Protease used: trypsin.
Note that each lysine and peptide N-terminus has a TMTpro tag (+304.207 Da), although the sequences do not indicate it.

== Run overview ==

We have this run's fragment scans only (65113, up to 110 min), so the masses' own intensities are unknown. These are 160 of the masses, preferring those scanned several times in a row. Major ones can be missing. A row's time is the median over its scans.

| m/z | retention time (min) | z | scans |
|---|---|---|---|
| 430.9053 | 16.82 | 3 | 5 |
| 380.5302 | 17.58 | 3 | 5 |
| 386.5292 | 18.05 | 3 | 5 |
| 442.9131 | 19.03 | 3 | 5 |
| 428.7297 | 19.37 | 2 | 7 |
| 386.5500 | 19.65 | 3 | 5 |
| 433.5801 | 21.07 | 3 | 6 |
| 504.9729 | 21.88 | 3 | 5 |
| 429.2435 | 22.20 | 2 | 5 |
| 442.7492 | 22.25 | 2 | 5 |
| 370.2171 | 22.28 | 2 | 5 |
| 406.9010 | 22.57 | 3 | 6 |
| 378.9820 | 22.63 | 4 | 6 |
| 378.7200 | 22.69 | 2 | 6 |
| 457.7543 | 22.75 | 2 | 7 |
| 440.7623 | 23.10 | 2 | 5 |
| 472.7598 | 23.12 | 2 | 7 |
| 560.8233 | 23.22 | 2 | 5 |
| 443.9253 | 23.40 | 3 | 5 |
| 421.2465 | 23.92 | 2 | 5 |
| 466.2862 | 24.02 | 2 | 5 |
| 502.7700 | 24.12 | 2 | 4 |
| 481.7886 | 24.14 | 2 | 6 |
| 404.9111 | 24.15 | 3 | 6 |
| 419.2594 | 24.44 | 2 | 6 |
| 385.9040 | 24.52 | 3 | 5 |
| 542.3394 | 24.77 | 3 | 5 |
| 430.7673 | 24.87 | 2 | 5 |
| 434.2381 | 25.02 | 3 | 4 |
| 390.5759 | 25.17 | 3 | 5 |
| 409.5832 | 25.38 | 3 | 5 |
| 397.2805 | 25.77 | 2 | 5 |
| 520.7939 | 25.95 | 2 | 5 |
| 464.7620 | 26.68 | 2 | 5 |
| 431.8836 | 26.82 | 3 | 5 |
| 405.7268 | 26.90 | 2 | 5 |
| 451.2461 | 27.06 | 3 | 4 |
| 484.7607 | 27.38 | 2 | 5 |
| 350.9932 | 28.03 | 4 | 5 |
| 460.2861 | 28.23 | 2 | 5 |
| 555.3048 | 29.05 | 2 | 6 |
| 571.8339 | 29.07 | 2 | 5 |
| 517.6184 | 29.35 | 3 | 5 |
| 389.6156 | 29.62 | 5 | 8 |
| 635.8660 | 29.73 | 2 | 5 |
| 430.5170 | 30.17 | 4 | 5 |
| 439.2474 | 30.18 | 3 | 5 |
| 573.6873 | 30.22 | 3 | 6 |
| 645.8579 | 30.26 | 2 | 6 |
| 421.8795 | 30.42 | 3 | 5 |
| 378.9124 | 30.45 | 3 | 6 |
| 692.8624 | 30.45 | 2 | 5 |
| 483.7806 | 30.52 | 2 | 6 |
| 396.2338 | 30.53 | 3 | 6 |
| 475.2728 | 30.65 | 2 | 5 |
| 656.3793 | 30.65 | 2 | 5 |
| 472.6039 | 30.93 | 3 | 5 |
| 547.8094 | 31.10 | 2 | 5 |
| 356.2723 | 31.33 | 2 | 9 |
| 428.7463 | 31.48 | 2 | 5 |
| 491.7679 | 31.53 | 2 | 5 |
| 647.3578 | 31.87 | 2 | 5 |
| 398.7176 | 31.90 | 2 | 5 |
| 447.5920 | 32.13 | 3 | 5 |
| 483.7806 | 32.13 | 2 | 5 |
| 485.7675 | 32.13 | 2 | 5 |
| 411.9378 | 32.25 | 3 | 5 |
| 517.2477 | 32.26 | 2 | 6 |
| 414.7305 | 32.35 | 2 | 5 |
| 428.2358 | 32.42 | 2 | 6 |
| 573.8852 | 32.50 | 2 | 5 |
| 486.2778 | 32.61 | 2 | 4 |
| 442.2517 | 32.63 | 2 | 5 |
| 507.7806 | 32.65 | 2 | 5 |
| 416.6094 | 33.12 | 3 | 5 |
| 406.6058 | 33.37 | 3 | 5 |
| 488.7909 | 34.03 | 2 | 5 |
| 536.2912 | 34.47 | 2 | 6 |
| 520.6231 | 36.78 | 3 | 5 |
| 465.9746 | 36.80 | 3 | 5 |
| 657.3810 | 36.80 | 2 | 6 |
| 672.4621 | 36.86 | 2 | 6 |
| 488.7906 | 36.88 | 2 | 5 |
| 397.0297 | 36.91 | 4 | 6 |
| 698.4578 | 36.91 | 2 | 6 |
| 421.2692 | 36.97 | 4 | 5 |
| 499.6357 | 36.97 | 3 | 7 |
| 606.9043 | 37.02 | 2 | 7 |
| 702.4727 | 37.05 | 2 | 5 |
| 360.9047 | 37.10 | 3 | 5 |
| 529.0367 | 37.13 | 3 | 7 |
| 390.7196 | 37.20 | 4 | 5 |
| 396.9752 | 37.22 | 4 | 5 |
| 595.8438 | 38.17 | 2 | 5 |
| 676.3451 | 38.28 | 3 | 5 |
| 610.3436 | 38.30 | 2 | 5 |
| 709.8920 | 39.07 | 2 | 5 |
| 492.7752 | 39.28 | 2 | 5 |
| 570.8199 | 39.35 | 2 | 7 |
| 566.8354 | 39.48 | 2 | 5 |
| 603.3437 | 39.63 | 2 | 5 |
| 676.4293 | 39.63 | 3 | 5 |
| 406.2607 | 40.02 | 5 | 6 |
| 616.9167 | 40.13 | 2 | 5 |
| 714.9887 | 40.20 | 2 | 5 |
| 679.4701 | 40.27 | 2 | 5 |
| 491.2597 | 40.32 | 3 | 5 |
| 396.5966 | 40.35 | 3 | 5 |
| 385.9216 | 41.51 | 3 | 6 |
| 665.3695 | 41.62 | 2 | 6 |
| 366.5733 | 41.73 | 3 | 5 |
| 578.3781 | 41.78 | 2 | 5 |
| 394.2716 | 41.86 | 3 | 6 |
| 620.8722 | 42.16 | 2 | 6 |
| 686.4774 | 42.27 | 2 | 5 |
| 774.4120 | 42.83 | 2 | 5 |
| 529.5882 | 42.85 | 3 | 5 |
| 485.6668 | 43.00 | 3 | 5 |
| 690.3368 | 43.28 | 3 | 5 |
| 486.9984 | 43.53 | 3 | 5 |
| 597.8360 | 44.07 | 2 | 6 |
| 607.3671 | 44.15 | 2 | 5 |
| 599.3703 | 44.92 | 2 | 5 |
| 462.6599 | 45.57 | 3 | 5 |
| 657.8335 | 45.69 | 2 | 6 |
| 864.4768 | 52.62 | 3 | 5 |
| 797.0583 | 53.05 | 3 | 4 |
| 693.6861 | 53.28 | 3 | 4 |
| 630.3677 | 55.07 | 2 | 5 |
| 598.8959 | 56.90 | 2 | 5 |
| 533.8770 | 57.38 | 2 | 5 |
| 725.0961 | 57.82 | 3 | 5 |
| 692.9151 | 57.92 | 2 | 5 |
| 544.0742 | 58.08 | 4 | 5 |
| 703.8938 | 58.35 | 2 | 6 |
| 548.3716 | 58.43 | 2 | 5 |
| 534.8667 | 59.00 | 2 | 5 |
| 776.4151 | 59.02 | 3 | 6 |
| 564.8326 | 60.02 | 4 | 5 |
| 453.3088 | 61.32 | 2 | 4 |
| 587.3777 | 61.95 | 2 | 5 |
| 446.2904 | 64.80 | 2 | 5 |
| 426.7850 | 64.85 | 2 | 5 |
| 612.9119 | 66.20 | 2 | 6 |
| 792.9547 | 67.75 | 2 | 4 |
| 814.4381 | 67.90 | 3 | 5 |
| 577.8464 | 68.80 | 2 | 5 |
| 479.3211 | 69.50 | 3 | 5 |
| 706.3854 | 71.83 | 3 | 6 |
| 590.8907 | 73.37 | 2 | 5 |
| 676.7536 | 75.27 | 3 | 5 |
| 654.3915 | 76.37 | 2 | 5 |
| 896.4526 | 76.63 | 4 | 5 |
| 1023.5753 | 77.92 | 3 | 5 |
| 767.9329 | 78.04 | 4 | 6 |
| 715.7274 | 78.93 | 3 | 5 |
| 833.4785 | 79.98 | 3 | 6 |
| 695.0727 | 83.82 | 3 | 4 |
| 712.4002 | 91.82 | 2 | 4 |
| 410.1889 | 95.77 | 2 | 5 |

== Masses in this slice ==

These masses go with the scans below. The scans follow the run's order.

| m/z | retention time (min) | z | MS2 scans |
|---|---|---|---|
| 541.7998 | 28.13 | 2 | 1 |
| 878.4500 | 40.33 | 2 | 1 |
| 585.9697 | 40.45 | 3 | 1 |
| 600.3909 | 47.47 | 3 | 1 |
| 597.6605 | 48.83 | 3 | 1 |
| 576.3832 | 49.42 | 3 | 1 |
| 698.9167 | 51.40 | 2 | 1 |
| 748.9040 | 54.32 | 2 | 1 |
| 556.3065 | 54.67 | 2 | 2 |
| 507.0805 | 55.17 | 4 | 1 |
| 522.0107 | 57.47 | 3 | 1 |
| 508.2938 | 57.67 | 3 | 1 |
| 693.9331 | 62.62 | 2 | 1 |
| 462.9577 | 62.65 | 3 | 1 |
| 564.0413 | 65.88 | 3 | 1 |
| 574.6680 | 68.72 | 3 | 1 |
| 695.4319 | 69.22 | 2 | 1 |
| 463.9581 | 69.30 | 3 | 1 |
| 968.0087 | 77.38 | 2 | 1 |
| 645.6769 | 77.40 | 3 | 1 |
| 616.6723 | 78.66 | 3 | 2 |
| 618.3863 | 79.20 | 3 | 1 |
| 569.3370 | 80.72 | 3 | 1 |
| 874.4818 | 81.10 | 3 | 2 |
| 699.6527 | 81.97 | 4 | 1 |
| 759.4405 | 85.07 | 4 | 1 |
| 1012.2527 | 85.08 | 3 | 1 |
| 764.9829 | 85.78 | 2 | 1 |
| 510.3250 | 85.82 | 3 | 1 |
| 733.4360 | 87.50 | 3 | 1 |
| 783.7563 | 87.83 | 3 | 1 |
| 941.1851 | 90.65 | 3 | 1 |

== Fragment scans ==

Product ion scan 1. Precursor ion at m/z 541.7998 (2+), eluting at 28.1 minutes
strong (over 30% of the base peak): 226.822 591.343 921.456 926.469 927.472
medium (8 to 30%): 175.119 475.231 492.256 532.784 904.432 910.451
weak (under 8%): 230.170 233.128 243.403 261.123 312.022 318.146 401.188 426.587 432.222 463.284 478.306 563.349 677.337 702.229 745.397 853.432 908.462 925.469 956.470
Top candidate: TGQPYGR, leaning
Annotated peaks:
- 175.119: y1+
- 318.146: internal PYG
- 463.284: b2+
- 475.231: y4-NH3+
- 492.256: y4+
- 563.349: a3+
- 591.343: b3+
- 677.337: y6+

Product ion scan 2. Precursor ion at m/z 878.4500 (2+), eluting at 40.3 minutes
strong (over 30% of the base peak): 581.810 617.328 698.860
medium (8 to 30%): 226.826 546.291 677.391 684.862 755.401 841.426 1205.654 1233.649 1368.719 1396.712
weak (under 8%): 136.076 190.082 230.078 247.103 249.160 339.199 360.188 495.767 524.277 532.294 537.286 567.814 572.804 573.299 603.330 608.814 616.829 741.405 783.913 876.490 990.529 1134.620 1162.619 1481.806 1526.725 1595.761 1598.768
Top candidate: RTDAQNTAAYIGNG, confident
Annotated peaks:
- 136.076: imm. Y
- 190.082: y2+
- 230.078: y3-NH3+
- 247.103: y3+
- 360.188: y4+
- 537.286: b7-H2O++
- 546.291: b7++
- 572.804: b8-H2O++
- 573.299: b8-NH3++
- 581.810: b8++
- 608.814: b9-NH3++
- 617.328: b9++
- 677.391: b3+
- 698.860: b10++
- 755.401: b11++
- 783.913: b12++
- 876.490: b5+
- 990.529: b6+
- 1134.620: a8+
- 1162.619: b8+
- 1205.654: a9+
- 1233.649: b9+
- 1368.719: a10+
- 1396.712: b10+

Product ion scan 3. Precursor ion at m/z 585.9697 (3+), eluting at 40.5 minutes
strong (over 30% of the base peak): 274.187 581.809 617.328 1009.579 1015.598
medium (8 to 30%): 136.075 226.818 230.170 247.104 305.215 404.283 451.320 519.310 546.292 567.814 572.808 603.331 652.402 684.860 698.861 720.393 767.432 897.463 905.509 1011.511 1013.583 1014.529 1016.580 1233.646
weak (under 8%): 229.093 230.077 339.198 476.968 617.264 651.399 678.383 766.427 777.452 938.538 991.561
Same neutral mass as scan 2, in a different charge state and at about the same time. The peaks in common include scan 2's b7++, b8++, b9+, b9++, b10++ and y3+.
Top candidate: RTDAQNTAAYIGNG, fairly confident
Annotated peaks:
- 136.075: imm. Y
- 229.093: y3-H2O+
- 230.077: y3-NH3+
- 247.104: y3+
- 305.215: intact tag
- 339.198: b3++
- 546.292: b7++
- 572.808: b8-H2O++
- 581.809: b8++
- 617.328: b9++
- 698.861: b10++
- 1233.646: b9+

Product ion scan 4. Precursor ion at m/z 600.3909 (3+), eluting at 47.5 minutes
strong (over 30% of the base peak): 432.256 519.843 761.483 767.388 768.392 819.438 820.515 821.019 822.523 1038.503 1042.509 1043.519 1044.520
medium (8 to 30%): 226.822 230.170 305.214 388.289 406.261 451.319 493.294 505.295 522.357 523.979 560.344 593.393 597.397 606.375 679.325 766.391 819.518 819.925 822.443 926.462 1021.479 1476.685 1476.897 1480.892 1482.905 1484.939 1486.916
Top candidate: TSIKPAAAK, confident
Annotated peaks:
- 305.214: intact tag
- 406.261: b1+
- 451.319: y1+
- 493.294: b2+
- 519.843: b4++
- 522.357: y2+
- 593.393: y3+
- 597.397: y6++
- 606.375: b3+
- 761.483: y5+

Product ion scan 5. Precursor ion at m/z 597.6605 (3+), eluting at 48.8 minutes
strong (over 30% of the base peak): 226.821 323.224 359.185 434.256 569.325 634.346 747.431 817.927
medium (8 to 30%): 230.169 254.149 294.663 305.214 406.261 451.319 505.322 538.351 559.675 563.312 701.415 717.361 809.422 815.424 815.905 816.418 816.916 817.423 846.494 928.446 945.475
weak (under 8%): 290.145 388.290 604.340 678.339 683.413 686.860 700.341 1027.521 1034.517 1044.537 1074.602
Top candidate: NGSALVIDEAGRER, confident
Annotated peaks:
- 294.663: y5++
- 305.214: intact tag
- 359.185: y6++
- 563.312: b3+
- 634.346: b4+
- 678.339: y13-NH3++
- 686.860: y13++
- 700.341: y6-NH3+
- 717.361: y6+
- 747.431: b5+
- 846.494: b6+
- 928.446: y8-NH3+
- 945.475: y8+
- 1027.521: y9-NH3+
- 1044.537: y9+
- 1074.602: b8+

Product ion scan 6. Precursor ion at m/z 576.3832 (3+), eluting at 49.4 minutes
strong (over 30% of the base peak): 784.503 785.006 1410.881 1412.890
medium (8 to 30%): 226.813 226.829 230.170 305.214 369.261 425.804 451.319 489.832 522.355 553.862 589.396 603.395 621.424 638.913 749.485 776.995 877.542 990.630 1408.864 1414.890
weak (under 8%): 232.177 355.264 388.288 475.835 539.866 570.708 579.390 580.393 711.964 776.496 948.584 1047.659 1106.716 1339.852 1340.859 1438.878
Top candidate: KLQQVAK, confident
Annotated peaks:
- 305.214: intact tag
- 369.261: b1++
- 425.804: b2++
- 451.319: y1+
- 489.832: b3++
- 522.355: y2+
- 553.862: b4++
- 570.708: prec-NH3+++
- 603.395: b5++
- 621.424: y3+
- 638.913: b6++
- 749.485: y4+
- 877.542: y5+
- 990.630: y6+
- 1106.716: b4+

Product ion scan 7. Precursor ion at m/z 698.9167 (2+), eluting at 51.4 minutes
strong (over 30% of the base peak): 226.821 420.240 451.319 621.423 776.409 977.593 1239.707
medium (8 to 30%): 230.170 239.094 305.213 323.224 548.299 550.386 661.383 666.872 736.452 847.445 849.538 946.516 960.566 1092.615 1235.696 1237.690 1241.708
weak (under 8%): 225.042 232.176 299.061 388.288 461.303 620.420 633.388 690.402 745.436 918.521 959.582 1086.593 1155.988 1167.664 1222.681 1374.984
Top candidate: N[+0.9840]QLDAVK, confident
Annotated peaks:
- 305.213: intact tag
- 420.240: b1+
- 451.319: y1+
- 548.299: b2+
- 550.386: y2+
- 621.423: y3+
- 633.388: a3+
- 661.383: b3+
- 690.402: prec-NH3++
- 736.452: y4+
- 776.409: b4+
- 847.445: b5+
- 849.538: y5+
- 918.521: a6+
- 946.516: b6+
- 959.582: y6-H2O+
- 960.566: y6-NH3+
- 977.593: y6+

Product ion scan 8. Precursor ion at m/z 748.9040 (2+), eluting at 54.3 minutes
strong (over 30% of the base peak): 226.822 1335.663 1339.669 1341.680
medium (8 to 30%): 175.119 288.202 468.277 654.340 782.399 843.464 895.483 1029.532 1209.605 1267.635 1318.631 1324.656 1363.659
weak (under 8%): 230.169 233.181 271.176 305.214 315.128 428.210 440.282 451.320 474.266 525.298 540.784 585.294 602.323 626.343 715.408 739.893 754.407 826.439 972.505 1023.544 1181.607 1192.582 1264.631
Top candidate: YGEQLQGELR, confident
Annotated peaks:
- 175.119: y1+
- 271.176: y2-NH3+
- 288.202: y2+
- 305.214: intact tag
- 315.128: internal GEQ
- 428.210: internal GEQL
- 440.282: a1+
- 468.277: b1+
- 474.266: y4+
- 525.298: b2+
- 585.294: y5-NH3+
- 602.323: y5+
- 626.343: a3+
- 654.340: b3+
- 715.408: y6+
- 739.893: prec-H2O++
- 754.407: a4+
- 782.399: b4+
- 826.439: y7-NH3+
- 843.464: y7+
- 895.483: b5+
- 972.505: y8+
- 1023.544: b6+
- 1029.532: y9+
- 1181.607: a8+
- 1192.582: b8-NH3+
- 1209.605: b8+

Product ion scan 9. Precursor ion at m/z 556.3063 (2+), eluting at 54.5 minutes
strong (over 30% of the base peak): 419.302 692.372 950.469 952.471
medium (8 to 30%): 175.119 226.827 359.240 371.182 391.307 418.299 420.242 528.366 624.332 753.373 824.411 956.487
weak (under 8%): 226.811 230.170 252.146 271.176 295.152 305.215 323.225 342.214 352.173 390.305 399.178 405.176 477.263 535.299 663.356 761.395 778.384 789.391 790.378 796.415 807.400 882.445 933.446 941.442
Top candidate: N[+0.9840]GFEALR, confident
Annotated peaks:
- 175.119: y1+
- 271.176: y2-NH3+
- 305.215: intact tag
- 342.214: y3-NH3+
- 359.240: y3+
- 405.176: internal GFEA
- 420.242: b1+
- 477.263: b2+
- 624.332: b3+
- 692.372: y6+
- 753.373: b4+
- 796.415: a5+
- 824.411: b5+

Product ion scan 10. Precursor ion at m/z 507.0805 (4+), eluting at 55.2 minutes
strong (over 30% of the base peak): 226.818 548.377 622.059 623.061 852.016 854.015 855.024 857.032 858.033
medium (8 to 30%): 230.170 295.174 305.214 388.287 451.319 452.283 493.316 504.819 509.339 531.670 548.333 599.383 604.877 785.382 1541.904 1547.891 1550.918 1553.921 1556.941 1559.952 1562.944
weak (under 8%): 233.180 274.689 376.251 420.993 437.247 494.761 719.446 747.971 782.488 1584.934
Top candidate: AKAESLLRPK, confident
Annotated peaks:
- 274.689: y2++
- 305.214: intact tag
- 376.251: b1+
- 451.319: y1+
- 493.316: b8+++
- 504.819: b4++
- 509.339: y6++
- 548.333: b5++
- 604.877: b6++

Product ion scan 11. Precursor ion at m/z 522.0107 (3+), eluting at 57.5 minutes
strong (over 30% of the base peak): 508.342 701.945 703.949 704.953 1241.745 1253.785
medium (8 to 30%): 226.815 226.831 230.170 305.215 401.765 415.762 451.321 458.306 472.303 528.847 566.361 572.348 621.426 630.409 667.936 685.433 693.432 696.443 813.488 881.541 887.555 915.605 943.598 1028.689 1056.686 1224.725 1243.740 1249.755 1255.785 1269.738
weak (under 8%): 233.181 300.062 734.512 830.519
Top candidate: RQLQLIGK, confident
Annotated peaks:
- 305.215: intact tag
- 415.762: b4++
- 451.321: y1+
- 472.303: b5++
- 508.342: y2+
- 528.847: b6++
- 572.348: b2-NH3+
- 621.426: y3+
- 685.433: b3-NH3+
- 734.512: y4+
- 813.488: b4-NH3+
- 830.519: b4+
- 915.605: a5+
- 943.598: b5+
- 1028.689: a6+
- 1056.686: b6+

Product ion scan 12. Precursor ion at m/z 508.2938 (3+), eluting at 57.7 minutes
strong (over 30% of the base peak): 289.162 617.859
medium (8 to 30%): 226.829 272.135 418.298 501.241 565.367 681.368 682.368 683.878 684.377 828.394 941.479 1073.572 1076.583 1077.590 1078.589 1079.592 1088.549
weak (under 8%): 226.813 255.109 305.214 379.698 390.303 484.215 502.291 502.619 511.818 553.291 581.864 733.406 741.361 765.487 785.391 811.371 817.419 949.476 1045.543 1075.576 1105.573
Top candidate: IFLSTRPDNR, confident
Annotated peaks:
- 272.135: y2-NH3+
- 289.162: y2+
- 305.214: intact tag
- 379.698: y6++
- 390.303: a1+
- 418.298: b1+
- 484.215: y4-NH3+
- 501.241: y4+
- 502.291: prec-H2O+++
- 502.619: prec-NH3+++
- 511.818: b6++
- 553.291: y9++
- 565.367: b2+
- 617.859: b8++
- 741.361: y6-NH3+
- 765.487: b4+
- 828.394: y7-NH3+
- 941.479: y8-NH3+
- 1088.549: y9-NH3+
- 1105.573: y9+

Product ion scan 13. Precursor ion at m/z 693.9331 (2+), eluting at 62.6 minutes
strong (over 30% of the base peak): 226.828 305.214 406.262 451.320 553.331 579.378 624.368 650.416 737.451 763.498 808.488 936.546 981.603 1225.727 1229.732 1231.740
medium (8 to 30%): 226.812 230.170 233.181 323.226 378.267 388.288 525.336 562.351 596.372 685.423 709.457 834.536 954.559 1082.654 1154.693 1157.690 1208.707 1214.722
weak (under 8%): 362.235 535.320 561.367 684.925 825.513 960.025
Top candidate: TFALAQK, confident
Annotated peaks:
- 305.214: intact tag
- 378.267: a1+
- 406.262: b1+
- 451.320: y1+
- 525.336: a2+
- 535.320: b2-H2O+
- 553.331: b2+
- 561.367: y2-H2O+
- 562.351: y2-NH3+
- 579.378: y2+
- 596.372: a3+
- 624.368: b3+
- 650.416: y3+
- 684.925: prec-H2O++
- 685.423: prec-NH3++
- 709.457: a4+
- 737.451: b4+
- 763.498: y4+
- 808.488: b5+
- 834.536: y5+
- 936.546: b6+
- 981.603: y6+

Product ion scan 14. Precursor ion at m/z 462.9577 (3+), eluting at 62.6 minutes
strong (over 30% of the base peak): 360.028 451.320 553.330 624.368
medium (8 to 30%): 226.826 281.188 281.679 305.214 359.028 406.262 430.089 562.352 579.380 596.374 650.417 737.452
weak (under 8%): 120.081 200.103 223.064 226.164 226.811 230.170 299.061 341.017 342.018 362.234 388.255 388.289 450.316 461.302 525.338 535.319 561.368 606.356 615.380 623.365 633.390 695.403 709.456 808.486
Same neutral mass as scan 13, at another charge and at about the same time. The peaks in common include scan 13's b1+, b2+, b3+, b4+, b5+, y1+, y2+ and y3+.
Top candidate: TFALAQK, confident
Annotated peaks:
- 120.081: imm. F
- 200.103: internal AQ
- 226.164: y1++
- 281.679: y2-NH3++
- 305.214: intact tag
- 406.262: b1+
- 451.320: y1+
- 525.338: a2+
- 535.319: b2-H2O+
- 553.330: b2+
- 561.368: y2-H2O+
- 562.352: y2-NH3+
- 579.380: y2+
- 596.374: a3+
- 606.356: b3-H2O+
- 624.368: b3+
- 633.390: y3-NH3+
- 650.417: y3+
- 709.456: a4+
- 737.452: b4+
- 808.486: b5+

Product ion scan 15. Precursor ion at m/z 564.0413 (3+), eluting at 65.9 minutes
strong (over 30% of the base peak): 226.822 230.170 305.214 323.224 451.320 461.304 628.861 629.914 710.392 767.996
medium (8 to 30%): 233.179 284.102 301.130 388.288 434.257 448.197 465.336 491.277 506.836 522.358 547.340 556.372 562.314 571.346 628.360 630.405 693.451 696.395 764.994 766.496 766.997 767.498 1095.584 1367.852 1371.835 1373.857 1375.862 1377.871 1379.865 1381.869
Top candidate: unidentified

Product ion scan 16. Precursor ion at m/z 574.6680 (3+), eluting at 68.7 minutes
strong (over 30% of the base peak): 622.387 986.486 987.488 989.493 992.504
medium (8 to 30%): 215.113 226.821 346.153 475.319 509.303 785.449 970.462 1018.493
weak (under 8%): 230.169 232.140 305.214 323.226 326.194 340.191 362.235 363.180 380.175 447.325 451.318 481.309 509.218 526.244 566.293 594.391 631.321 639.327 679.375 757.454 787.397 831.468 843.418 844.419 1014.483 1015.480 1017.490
Top candidate: M[+15.9949]NIVITGGTGLIGR, fairly confident
Annotated peaks:
- 215.113: y2-NH3+
- 232.140: y2+
- 305.214: intact tag
- 566.293: b2+
- 679.375: b3+
- 831.468: y9+
Likely also present: GFLYMGR [z=2] - y3+ 363.180, b2+ 509.303, y4+ 526.244, b3+ 622.387, y5+ 639.327, b4+ 785.449

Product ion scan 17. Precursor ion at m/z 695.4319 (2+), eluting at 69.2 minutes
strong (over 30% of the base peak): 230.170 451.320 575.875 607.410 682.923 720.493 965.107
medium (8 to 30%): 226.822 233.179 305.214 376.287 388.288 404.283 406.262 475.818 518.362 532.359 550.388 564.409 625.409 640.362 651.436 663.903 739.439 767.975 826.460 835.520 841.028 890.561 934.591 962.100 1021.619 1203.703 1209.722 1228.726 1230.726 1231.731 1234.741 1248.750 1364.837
Top candidate: TFSVSLK, confident
Annotated peaks:
- 305.214: intact tag
- 406.262: b1+
- 451.320: y1+
- 564.409: y2+
- 640.362: b3+
- 651.436: y3+
- 826.460: b5+
Likely also present: VKGGLSVDIGVK [z=3] - y2+ 550.388, y3+ 607.410, y4+ 720.493, y5+ 835.520, y6+ 934.591, y7+ 1021.619, y10+ 1248.750, b8+ 1364.837

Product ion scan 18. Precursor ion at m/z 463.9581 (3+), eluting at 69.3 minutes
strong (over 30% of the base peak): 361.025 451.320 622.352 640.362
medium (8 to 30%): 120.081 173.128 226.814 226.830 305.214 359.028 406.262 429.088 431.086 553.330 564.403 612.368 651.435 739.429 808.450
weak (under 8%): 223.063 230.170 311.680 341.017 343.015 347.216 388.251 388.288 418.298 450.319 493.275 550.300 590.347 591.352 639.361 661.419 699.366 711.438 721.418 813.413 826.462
The same neutral mass as scan 17, at another charge and at about the same time. The peaks in common include that scan's b1+, b3+, b5+, y1+, y2+ and y3+.
Top candidate: TFSVSLK, confident
Annotated peaks:
- 120.081: imm. F
- 305.214: intact tag
- 406.262: b1+
- 451.320: y1+
- 553.330: b2+
- 564.403: y2+
- 612.368: a3+
- 622.352: b3-H2O+
- 640.362: b3+
- 651.435: y3+
- 711.438: a4+
- 721.418: b4-H2O+
- 739.429: b4+
- 808.450: b5-H2O+
- 826.462: b5+

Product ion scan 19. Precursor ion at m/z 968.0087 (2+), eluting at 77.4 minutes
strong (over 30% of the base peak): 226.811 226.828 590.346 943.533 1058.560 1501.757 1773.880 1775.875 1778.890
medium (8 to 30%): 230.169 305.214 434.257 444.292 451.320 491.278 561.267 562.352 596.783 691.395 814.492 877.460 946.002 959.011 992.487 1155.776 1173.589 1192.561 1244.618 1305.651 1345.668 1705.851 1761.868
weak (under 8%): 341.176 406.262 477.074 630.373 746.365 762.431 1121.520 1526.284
Top candidate: EGVTADDEALWVVAR, confident
Annotated peaks:
- 305.214: intact tag
- 406.262: a1+
- 434.257: b1+
- 444.292: y4+
- 491.278: b2+
- 562.352: a3+
- 590.346: b3+
- 630.373: y5+
- 691.395: b4+
- 762.431: b5+
- 814.492: y7+
- 877.460: b6+
- 943.533: y8+
- 959.011: prec-H2O++
- 992.487: b7+
- 1058.560: y9+
- 1121.520: b8+
- 1173.589: y10+
- 1192.561: b9+
- 1244.618: y11+
- 1305.651: b10+
- 1345.668: y12+
- 1501.757: y14+

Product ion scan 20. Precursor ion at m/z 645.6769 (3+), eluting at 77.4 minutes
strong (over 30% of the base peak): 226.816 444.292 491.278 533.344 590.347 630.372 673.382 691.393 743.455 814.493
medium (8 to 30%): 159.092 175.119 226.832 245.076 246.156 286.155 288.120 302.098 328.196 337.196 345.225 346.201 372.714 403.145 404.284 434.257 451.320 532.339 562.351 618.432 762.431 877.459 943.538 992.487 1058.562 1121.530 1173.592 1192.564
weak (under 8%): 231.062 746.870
Same neutral mass as scan 19, at another charge and at about the same time. Recurring here: that scan's b8+, b9+, y4+, y5+, y7+, y8+, y9+ and y10+.
Top candidate: EGVTADDEALWVVAR, confident
Annotated peaks:
- 159.092: imm. W
- 175.119: y1+
- 231.062: internal DD
- 245.076: internal DE
- 246.156: y2+
- 286.155: internal WV
- 288.120: internal TAD
- 302.098: internal ADD
- 328.196: y3-NH3+
- 345.225: y3+
- 403.145: internal TADD
- 434.257: b1+
- 444.292: y4+
- 491.278: b2+
- 562.351: a3+
- 590.347: b3+
- 630.372: y5+
- 673.382: b4-H2O+
- 691.393: b4+
- 743.455: y6+
- 762.431: b5+
- 814.493: y7+
- 877.459: b6+
- 943.538: y8+
- 992.487: b7+
- 1058.562: y9+
- 1121.530: b8+
- 1173.592: y10+
- 1192.564: b9+

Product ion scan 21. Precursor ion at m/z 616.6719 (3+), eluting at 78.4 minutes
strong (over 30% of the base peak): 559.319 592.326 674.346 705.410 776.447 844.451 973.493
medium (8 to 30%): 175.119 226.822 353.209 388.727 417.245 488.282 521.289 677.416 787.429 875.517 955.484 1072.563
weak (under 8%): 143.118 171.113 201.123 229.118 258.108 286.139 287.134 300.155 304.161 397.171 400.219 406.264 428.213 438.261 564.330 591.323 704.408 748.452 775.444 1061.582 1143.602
Top candidate: TDALAVEGLDAAIER, confident
Annotated peaks:
- 143.118: internal AV-CO
- 171.113: internal AV
- 175.119: y1+
- 201.123: internal VE-CO
- 229.118: internal VE
- 258.108: internal DAA
- 286.139: internal VEG
- 287.134: y2-NH3+
- 300.155: internal DAL
- 304.161: y2+
- 400.219: y3-NH3+
- 406.264: b1+
- 417.245: y3+
- 488.282: y4+
- 521.289: b2+
- 559.319: y5+
- 564.330: a3+
- 592.326: b3+
- 674.346: y6+
- 677.416: a4+
- 705.410: b4+
- 748.452: a5+
- 776.447: b5+
- 787.429: y7+
- 844.451: y8+
- 875.517: b6+
- 955.484: y9-H2O+
- 973.493: y9+
- 1061.582: b8+
- 1072.563: y10+
- 1143.602: y11+

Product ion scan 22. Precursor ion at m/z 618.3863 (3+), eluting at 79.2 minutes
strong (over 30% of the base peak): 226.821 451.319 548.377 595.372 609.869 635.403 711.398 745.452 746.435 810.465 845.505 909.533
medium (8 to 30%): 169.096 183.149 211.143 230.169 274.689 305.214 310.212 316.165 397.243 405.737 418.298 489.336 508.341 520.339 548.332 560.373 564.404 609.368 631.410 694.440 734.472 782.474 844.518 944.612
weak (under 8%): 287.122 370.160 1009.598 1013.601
Top candidate: SGVYVVPLVSPK, confident
Annotated peaks:
- 183.149: internal PL-CO
- 211.143: internal PL
- 274.689: y2++
- 305.214: intact tag
- 310.212: internal VPL
- 397.243: internal PLVS
- 451.319: y1+
- 520.339: a3+
- 548.332: b3+
- 548.377: y2+
- 635.403: y3+
- 711.398: b4+
- 734.472: y4+
- 782.474: a5+
- 810.465: b5+
- 909.533: b6+
- 944.612: y6+

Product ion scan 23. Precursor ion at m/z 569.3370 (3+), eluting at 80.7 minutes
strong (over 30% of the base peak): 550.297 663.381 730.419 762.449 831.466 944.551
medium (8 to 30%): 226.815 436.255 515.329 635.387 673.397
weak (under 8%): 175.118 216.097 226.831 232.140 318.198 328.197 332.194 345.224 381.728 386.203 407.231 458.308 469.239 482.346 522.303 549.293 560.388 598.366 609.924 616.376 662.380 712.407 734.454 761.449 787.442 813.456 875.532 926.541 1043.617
Against scan 16, the neutral mass is about 15.99 Da lighter. Recurring here: that scan's y2+ and y9+. Moved by the same mass: that scan's b2+ to 550.297, b3+ to 663.381.
Top candidate: MNIVITGGTGLIGR, confident
Annotated peaks:
- 175.118: y1+
- 216.097: internal TGG
- 232.140: y2+
- 328.197: y3-NH3+
- 345.224: y3+
- 407.231: y9-H2O++
- 436.255: b1+
- 458.308: y4+
- 515.329: y5+
- 522.303: a2+
- 550.297: b2+
- 598.366: y6-H2O+
- 616.376: y6+
- 635.387: a3+
- 663.381: b3+
- 673.397: y7+
- 712.407: y8-H2O+
- 730.419: y8+
- 734.454: a4+
- 762.449: b4+
- 813.456: y9-H2O+
- 831.466: y9+
- 875.532: b5+
- 926.541: y10-H2O+
- 944.551: y10+
- 1043.617: y11+

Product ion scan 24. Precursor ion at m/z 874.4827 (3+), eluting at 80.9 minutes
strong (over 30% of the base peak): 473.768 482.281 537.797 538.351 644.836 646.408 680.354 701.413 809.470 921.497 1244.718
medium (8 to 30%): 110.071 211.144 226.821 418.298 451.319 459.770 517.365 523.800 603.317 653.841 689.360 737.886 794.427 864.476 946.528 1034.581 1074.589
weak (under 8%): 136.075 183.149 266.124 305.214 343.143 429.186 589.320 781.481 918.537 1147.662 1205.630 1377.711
Top candidate: LVEYHQMTAPLIGYYSK, confident
Annotated peaks:
- 110.071: imm. H
- 136.075: imm. Y
- 183.149: internal PL-CO
- 211.144: internal PL
- 266.124: internal HQ
- 305.214: intact tag
- 418.298: b1+
- 429.186: internal YHQ
- 451.319: y1+
- 473.768: b5++
- 517.365: b2+
- 537.797: b6++
- 538.351: y2+
- 603.317: b7++
- 644.836: b8-H2O++
- 646.408: b3+
- 653.841: b8++
- 680.354: b9-H2O++
- 689.360: b9++
- 701.413: y3+
- 737.886: b10++
- 781.481: a4+
- 794.427: b11++
- 809.470: b4+
- 864.476: y4+
- 918.537: a5+
- 921.497: y5+
- 946.528: b5+
- 1034.581: y6+
- 1074.589: b6+
- 1147.662: y7+
- 1205.630: b7+
- 1244.718: y8+
- 1377.711: b9+

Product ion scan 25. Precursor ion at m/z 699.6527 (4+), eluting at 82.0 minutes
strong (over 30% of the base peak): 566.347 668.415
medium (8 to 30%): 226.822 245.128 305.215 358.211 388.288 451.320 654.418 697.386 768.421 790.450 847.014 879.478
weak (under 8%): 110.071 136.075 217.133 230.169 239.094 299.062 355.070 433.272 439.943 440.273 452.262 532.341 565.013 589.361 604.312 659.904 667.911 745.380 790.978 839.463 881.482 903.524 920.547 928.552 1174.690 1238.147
Top candidate: QVGSNIKPFLYTAAMDK, confident
Annotated peaks:
- 136.075: imm. Y
- 217.133: internal PF-CO
- 245.128: internal PF
- 305.215: intact tag
- 358.211: internal PFL
- 433.272: b1+
- 451.320: y1+
- 532.341: b2+
- 566.347: y2+
- 589.361: b3+
- 659.904: b7-NH3++
- 668.415: b7++
- 697.386: y3+
- 768.421: y4+
- 839.463: y5+
- 847.014: b10++
- 903.524: b6+
- 928.552: b11++

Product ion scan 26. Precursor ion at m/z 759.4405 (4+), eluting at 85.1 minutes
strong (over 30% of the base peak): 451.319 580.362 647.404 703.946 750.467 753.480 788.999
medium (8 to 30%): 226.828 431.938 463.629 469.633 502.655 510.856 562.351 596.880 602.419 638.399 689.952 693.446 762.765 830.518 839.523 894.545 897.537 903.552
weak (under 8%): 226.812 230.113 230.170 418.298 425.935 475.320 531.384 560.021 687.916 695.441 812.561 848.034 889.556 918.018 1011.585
Top candidate: GLLKGDTLVATQMSNFGLEK, confident
Annotated peaks:
- 230.113: internal TQ
- 451.319: y1+
- 475.320: b2+
- 510.856: b4++
- 562.351: y2-H2O+
- 580.362: y2+
- 596.880: b6++
- 638.399: b7-H2O++
- 647.404: b7++
- 693.446: y3+
- 703.946: b8++
- 750.467: y4+
- 753.480: b9++
- 788.999: b10++
- 830.518: b11-H2O++
- 839.523: b11++
- 894.545: b12-H2O++
- 897.537: y5+
- 903.552: b12++
- 1011.585: y6+

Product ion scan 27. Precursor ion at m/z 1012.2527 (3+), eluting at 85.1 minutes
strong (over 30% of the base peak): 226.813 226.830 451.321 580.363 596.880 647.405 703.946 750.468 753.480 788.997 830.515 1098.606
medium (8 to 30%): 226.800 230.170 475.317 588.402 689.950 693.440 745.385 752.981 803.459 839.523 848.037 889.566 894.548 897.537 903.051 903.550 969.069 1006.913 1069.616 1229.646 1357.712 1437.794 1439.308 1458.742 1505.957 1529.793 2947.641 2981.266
The same neutral mass as scan 26, at another charge and at about the same time. The peaks in common include scan 26's b10++, b11++, b12++, y1+, y2+, y3+, y4+ and y5+.
Top candidate: GLLKGDTLVATQMSNFGLEK, confident
Annotated peaks:
- 451.321: y1+
- 475.317: b2+
- 580.363: y2+
- 588.402: b3+
- 596.880: b6++
- 647.405: b7++
- 693.440: y3+
- 703.946: b8++
- 750.468: y4+
- 753.480: b9++
- 788.997: b10++
- 830.515: b11-H2O++
- 839.523: b11++
- 894.548: b12-H2O++
- 897.537: y5+
- 903.550: b12++
- 969.069: b13++
- 1069.616: b15++
- 1098.606: y7+
- 1229.646: y8+
- 1357.712: y9+
- 1458.742: y10+
- 1505.957: b9+
- 1529.793: y11+

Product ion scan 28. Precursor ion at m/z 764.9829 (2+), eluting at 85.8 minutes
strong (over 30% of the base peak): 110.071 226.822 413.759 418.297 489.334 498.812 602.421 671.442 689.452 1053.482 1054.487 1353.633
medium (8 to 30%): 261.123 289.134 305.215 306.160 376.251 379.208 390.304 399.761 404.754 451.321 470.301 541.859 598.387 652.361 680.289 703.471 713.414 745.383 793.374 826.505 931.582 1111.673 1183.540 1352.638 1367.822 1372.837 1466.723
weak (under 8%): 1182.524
Top candidate: ITLAIDFK, confident
Annotated peaks:
- 305.215: intact tag
- 390.304: a1+
- 404.754: y4-H2O++
- 413.759: y4++
- 418.297: b1+
- 451.321: y1+
- 598.387: y2+
- 703.471: b4+
- 713.414: y3+
- 826.505: y4+
- 931.582: b6+
- 1111.673: y7+

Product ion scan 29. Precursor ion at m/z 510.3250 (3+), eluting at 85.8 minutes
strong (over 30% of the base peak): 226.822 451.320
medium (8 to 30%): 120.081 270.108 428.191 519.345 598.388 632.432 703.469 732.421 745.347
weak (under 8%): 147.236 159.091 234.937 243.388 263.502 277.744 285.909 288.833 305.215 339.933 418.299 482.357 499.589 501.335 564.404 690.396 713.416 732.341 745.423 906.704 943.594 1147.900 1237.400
Same neutral mass as scan 28, at another charge and at about the same time. Recurring here: scan 28's b1+, b4+, y1+, y2+ and y3+.
Top candidate: ITLAIDFK, confident
Annotated peaks:
- 120.081: imm. F
- 305.215: intact tag
- 418.299: b1+
- 451.320: y1+
- 501.335: b2-H2O+
- 519.345: b2+
- 598.388: y2+
- 632.432: b3+
- 703.469: b4+
- 713.416: y3+

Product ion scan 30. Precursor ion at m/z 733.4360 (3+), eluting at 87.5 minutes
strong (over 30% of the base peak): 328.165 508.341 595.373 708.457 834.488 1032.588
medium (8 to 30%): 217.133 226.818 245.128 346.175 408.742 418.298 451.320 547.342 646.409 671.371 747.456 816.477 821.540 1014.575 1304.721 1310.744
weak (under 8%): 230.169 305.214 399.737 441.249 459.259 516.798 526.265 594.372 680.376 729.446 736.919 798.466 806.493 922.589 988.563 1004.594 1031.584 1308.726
Top candidate: LEVTSPTPFTLISGK, confident
Annotated peaks:
- 217.133: internal PF-CO
- 245.128: internal PF
- 305.214: intact tag
- 328.165: internal TPF-H2O
- 346.175: internal TPF
- 418.298: b1+
- 451.320: y1+
- 459.259: internal PFTL
- 508.341: y2+
- 547.342: b2+
- 595.373: y3+
- 646.409: b3+
- 708.457: y4+
- 729.446: b4-H2O+
- 747.456: b4+
- 806.493: a5+
- 816.477: b5-H2O+
- 821.540: y5+
- 834.488: b5+
- 922.589: y6+
- 1004.594: a7+
- 1014.575: b7-H2O+
- 1032.588: b7+

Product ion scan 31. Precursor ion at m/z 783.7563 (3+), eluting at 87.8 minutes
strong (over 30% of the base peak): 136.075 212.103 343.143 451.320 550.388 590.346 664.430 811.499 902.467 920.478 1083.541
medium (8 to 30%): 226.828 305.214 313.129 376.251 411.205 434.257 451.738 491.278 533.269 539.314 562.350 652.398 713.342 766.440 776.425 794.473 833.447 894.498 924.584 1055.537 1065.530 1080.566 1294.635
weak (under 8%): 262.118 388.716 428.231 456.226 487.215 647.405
Top candidate: EGVWGSYPNMIFNVK, confident
Annotated peaks:
- 136.075: imm. Y
- 212.103: internal PN
- 262.118: internal FN
- 305.214: intact tag
- 343.143: internal PNM
- 434.257: b1+
- 451.320: y1+
- 456.226: internal PNMI
- 491.278: b2+
- 550.388: y2+
- 562.350: a3+
- 590.346: b3+
- 647.405: y3-NH3+
- 664.430: y3+
- 776.425: b4+
- 794.473: y4-NH3+
- 811.499: y4+
- 833.447: b5+
- 902.467: b6-H2O+
- 920.478: b6+
- 924.584: y5+
- 1065.530: b7-H2O+
- 1083.541: b7+
- 1294.635: b9+

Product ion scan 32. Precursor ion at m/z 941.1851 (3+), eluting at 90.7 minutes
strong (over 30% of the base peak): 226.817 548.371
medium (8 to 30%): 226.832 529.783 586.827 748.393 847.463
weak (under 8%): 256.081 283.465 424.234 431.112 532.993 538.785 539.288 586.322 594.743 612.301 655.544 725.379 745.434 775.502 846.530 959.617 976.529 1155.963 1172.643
Top candidate: GWEAVQTLMGATPESLANLPK, fairly confident
Annotated peaks:
- 548.371: y2+
- 612.301: internal PESLAN
- 748.393: b4+
- 775.502: y4+
- 846.530: y5+
- 847.463: b5+
- 959.617: y6+

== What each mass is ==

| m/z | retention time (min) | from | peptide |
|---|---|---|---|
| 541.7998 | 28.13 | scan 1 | TGQPYGR (uncertain) |
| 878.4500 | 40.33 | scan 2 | RTDAQNTAAYIGNG |
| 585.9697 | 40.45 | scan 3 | RTDAQNTAAYIGNG |
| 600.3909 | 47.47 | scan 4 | TSIKPAAAK |
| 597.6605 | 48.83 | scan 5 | NGSALVIDEAGRER |
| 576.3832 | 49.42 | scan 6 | KLQQVAK |
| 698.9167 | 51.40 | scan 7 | N[+0.9840]QLDAVK |
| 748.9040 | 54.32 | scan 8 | YGEQLQGELR |
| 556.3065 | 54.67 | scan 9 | N[+0.9840]GFEALR |
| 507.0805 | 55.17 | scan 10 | AKAESLLRPK |
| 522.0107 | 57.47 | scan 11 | RQLQLIGK |
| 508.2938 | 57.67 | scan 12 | IFLSTRPDNR |
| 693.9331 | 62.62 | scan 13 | TFALAQK |
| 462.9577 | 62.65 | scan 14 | TFALAQK |
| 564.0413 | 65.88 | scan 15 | no label |
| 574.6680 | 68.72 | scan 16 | M[+15.9949]NIVITGGTGLIGR |
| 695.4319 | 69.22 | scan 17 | TFSVSLK |
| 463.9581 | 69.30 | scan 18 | TFSVSLK |
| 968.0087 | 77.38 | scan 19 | EGVTADDEALWVVAR |
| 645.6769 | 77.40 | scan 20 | EGVTADDEALWVVAR |
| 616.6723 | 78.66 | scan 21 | TDALAVEGLDAAIER |
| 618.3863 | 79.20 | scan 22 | SGVYVVPLVSPK |
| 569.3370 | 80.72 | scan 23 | MNIVITGGTGLIGR |
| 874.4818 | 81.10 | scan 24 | LVEYHQMTAPLIGYYSK |
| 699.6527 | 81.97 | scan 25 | QVGSNIKPFLYTAAMDK |
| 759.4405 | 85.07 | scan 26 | GLLKGDTLVATQMSNFGLEK |
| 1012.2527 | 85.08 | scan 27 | GLLKGDTLVATQMSNFGLEK |
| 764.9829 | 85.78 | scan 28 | ITLAIDFK |
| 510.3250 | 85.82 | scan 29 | ITLAIDFK |
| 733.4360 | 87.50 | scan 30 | LEVTSPTPFTLISGK |
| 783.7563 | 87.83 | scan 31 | EGVWGSYPNMIFNVK |
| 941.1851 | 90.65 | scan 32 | GWEAVQTLMGATPESLANLPK |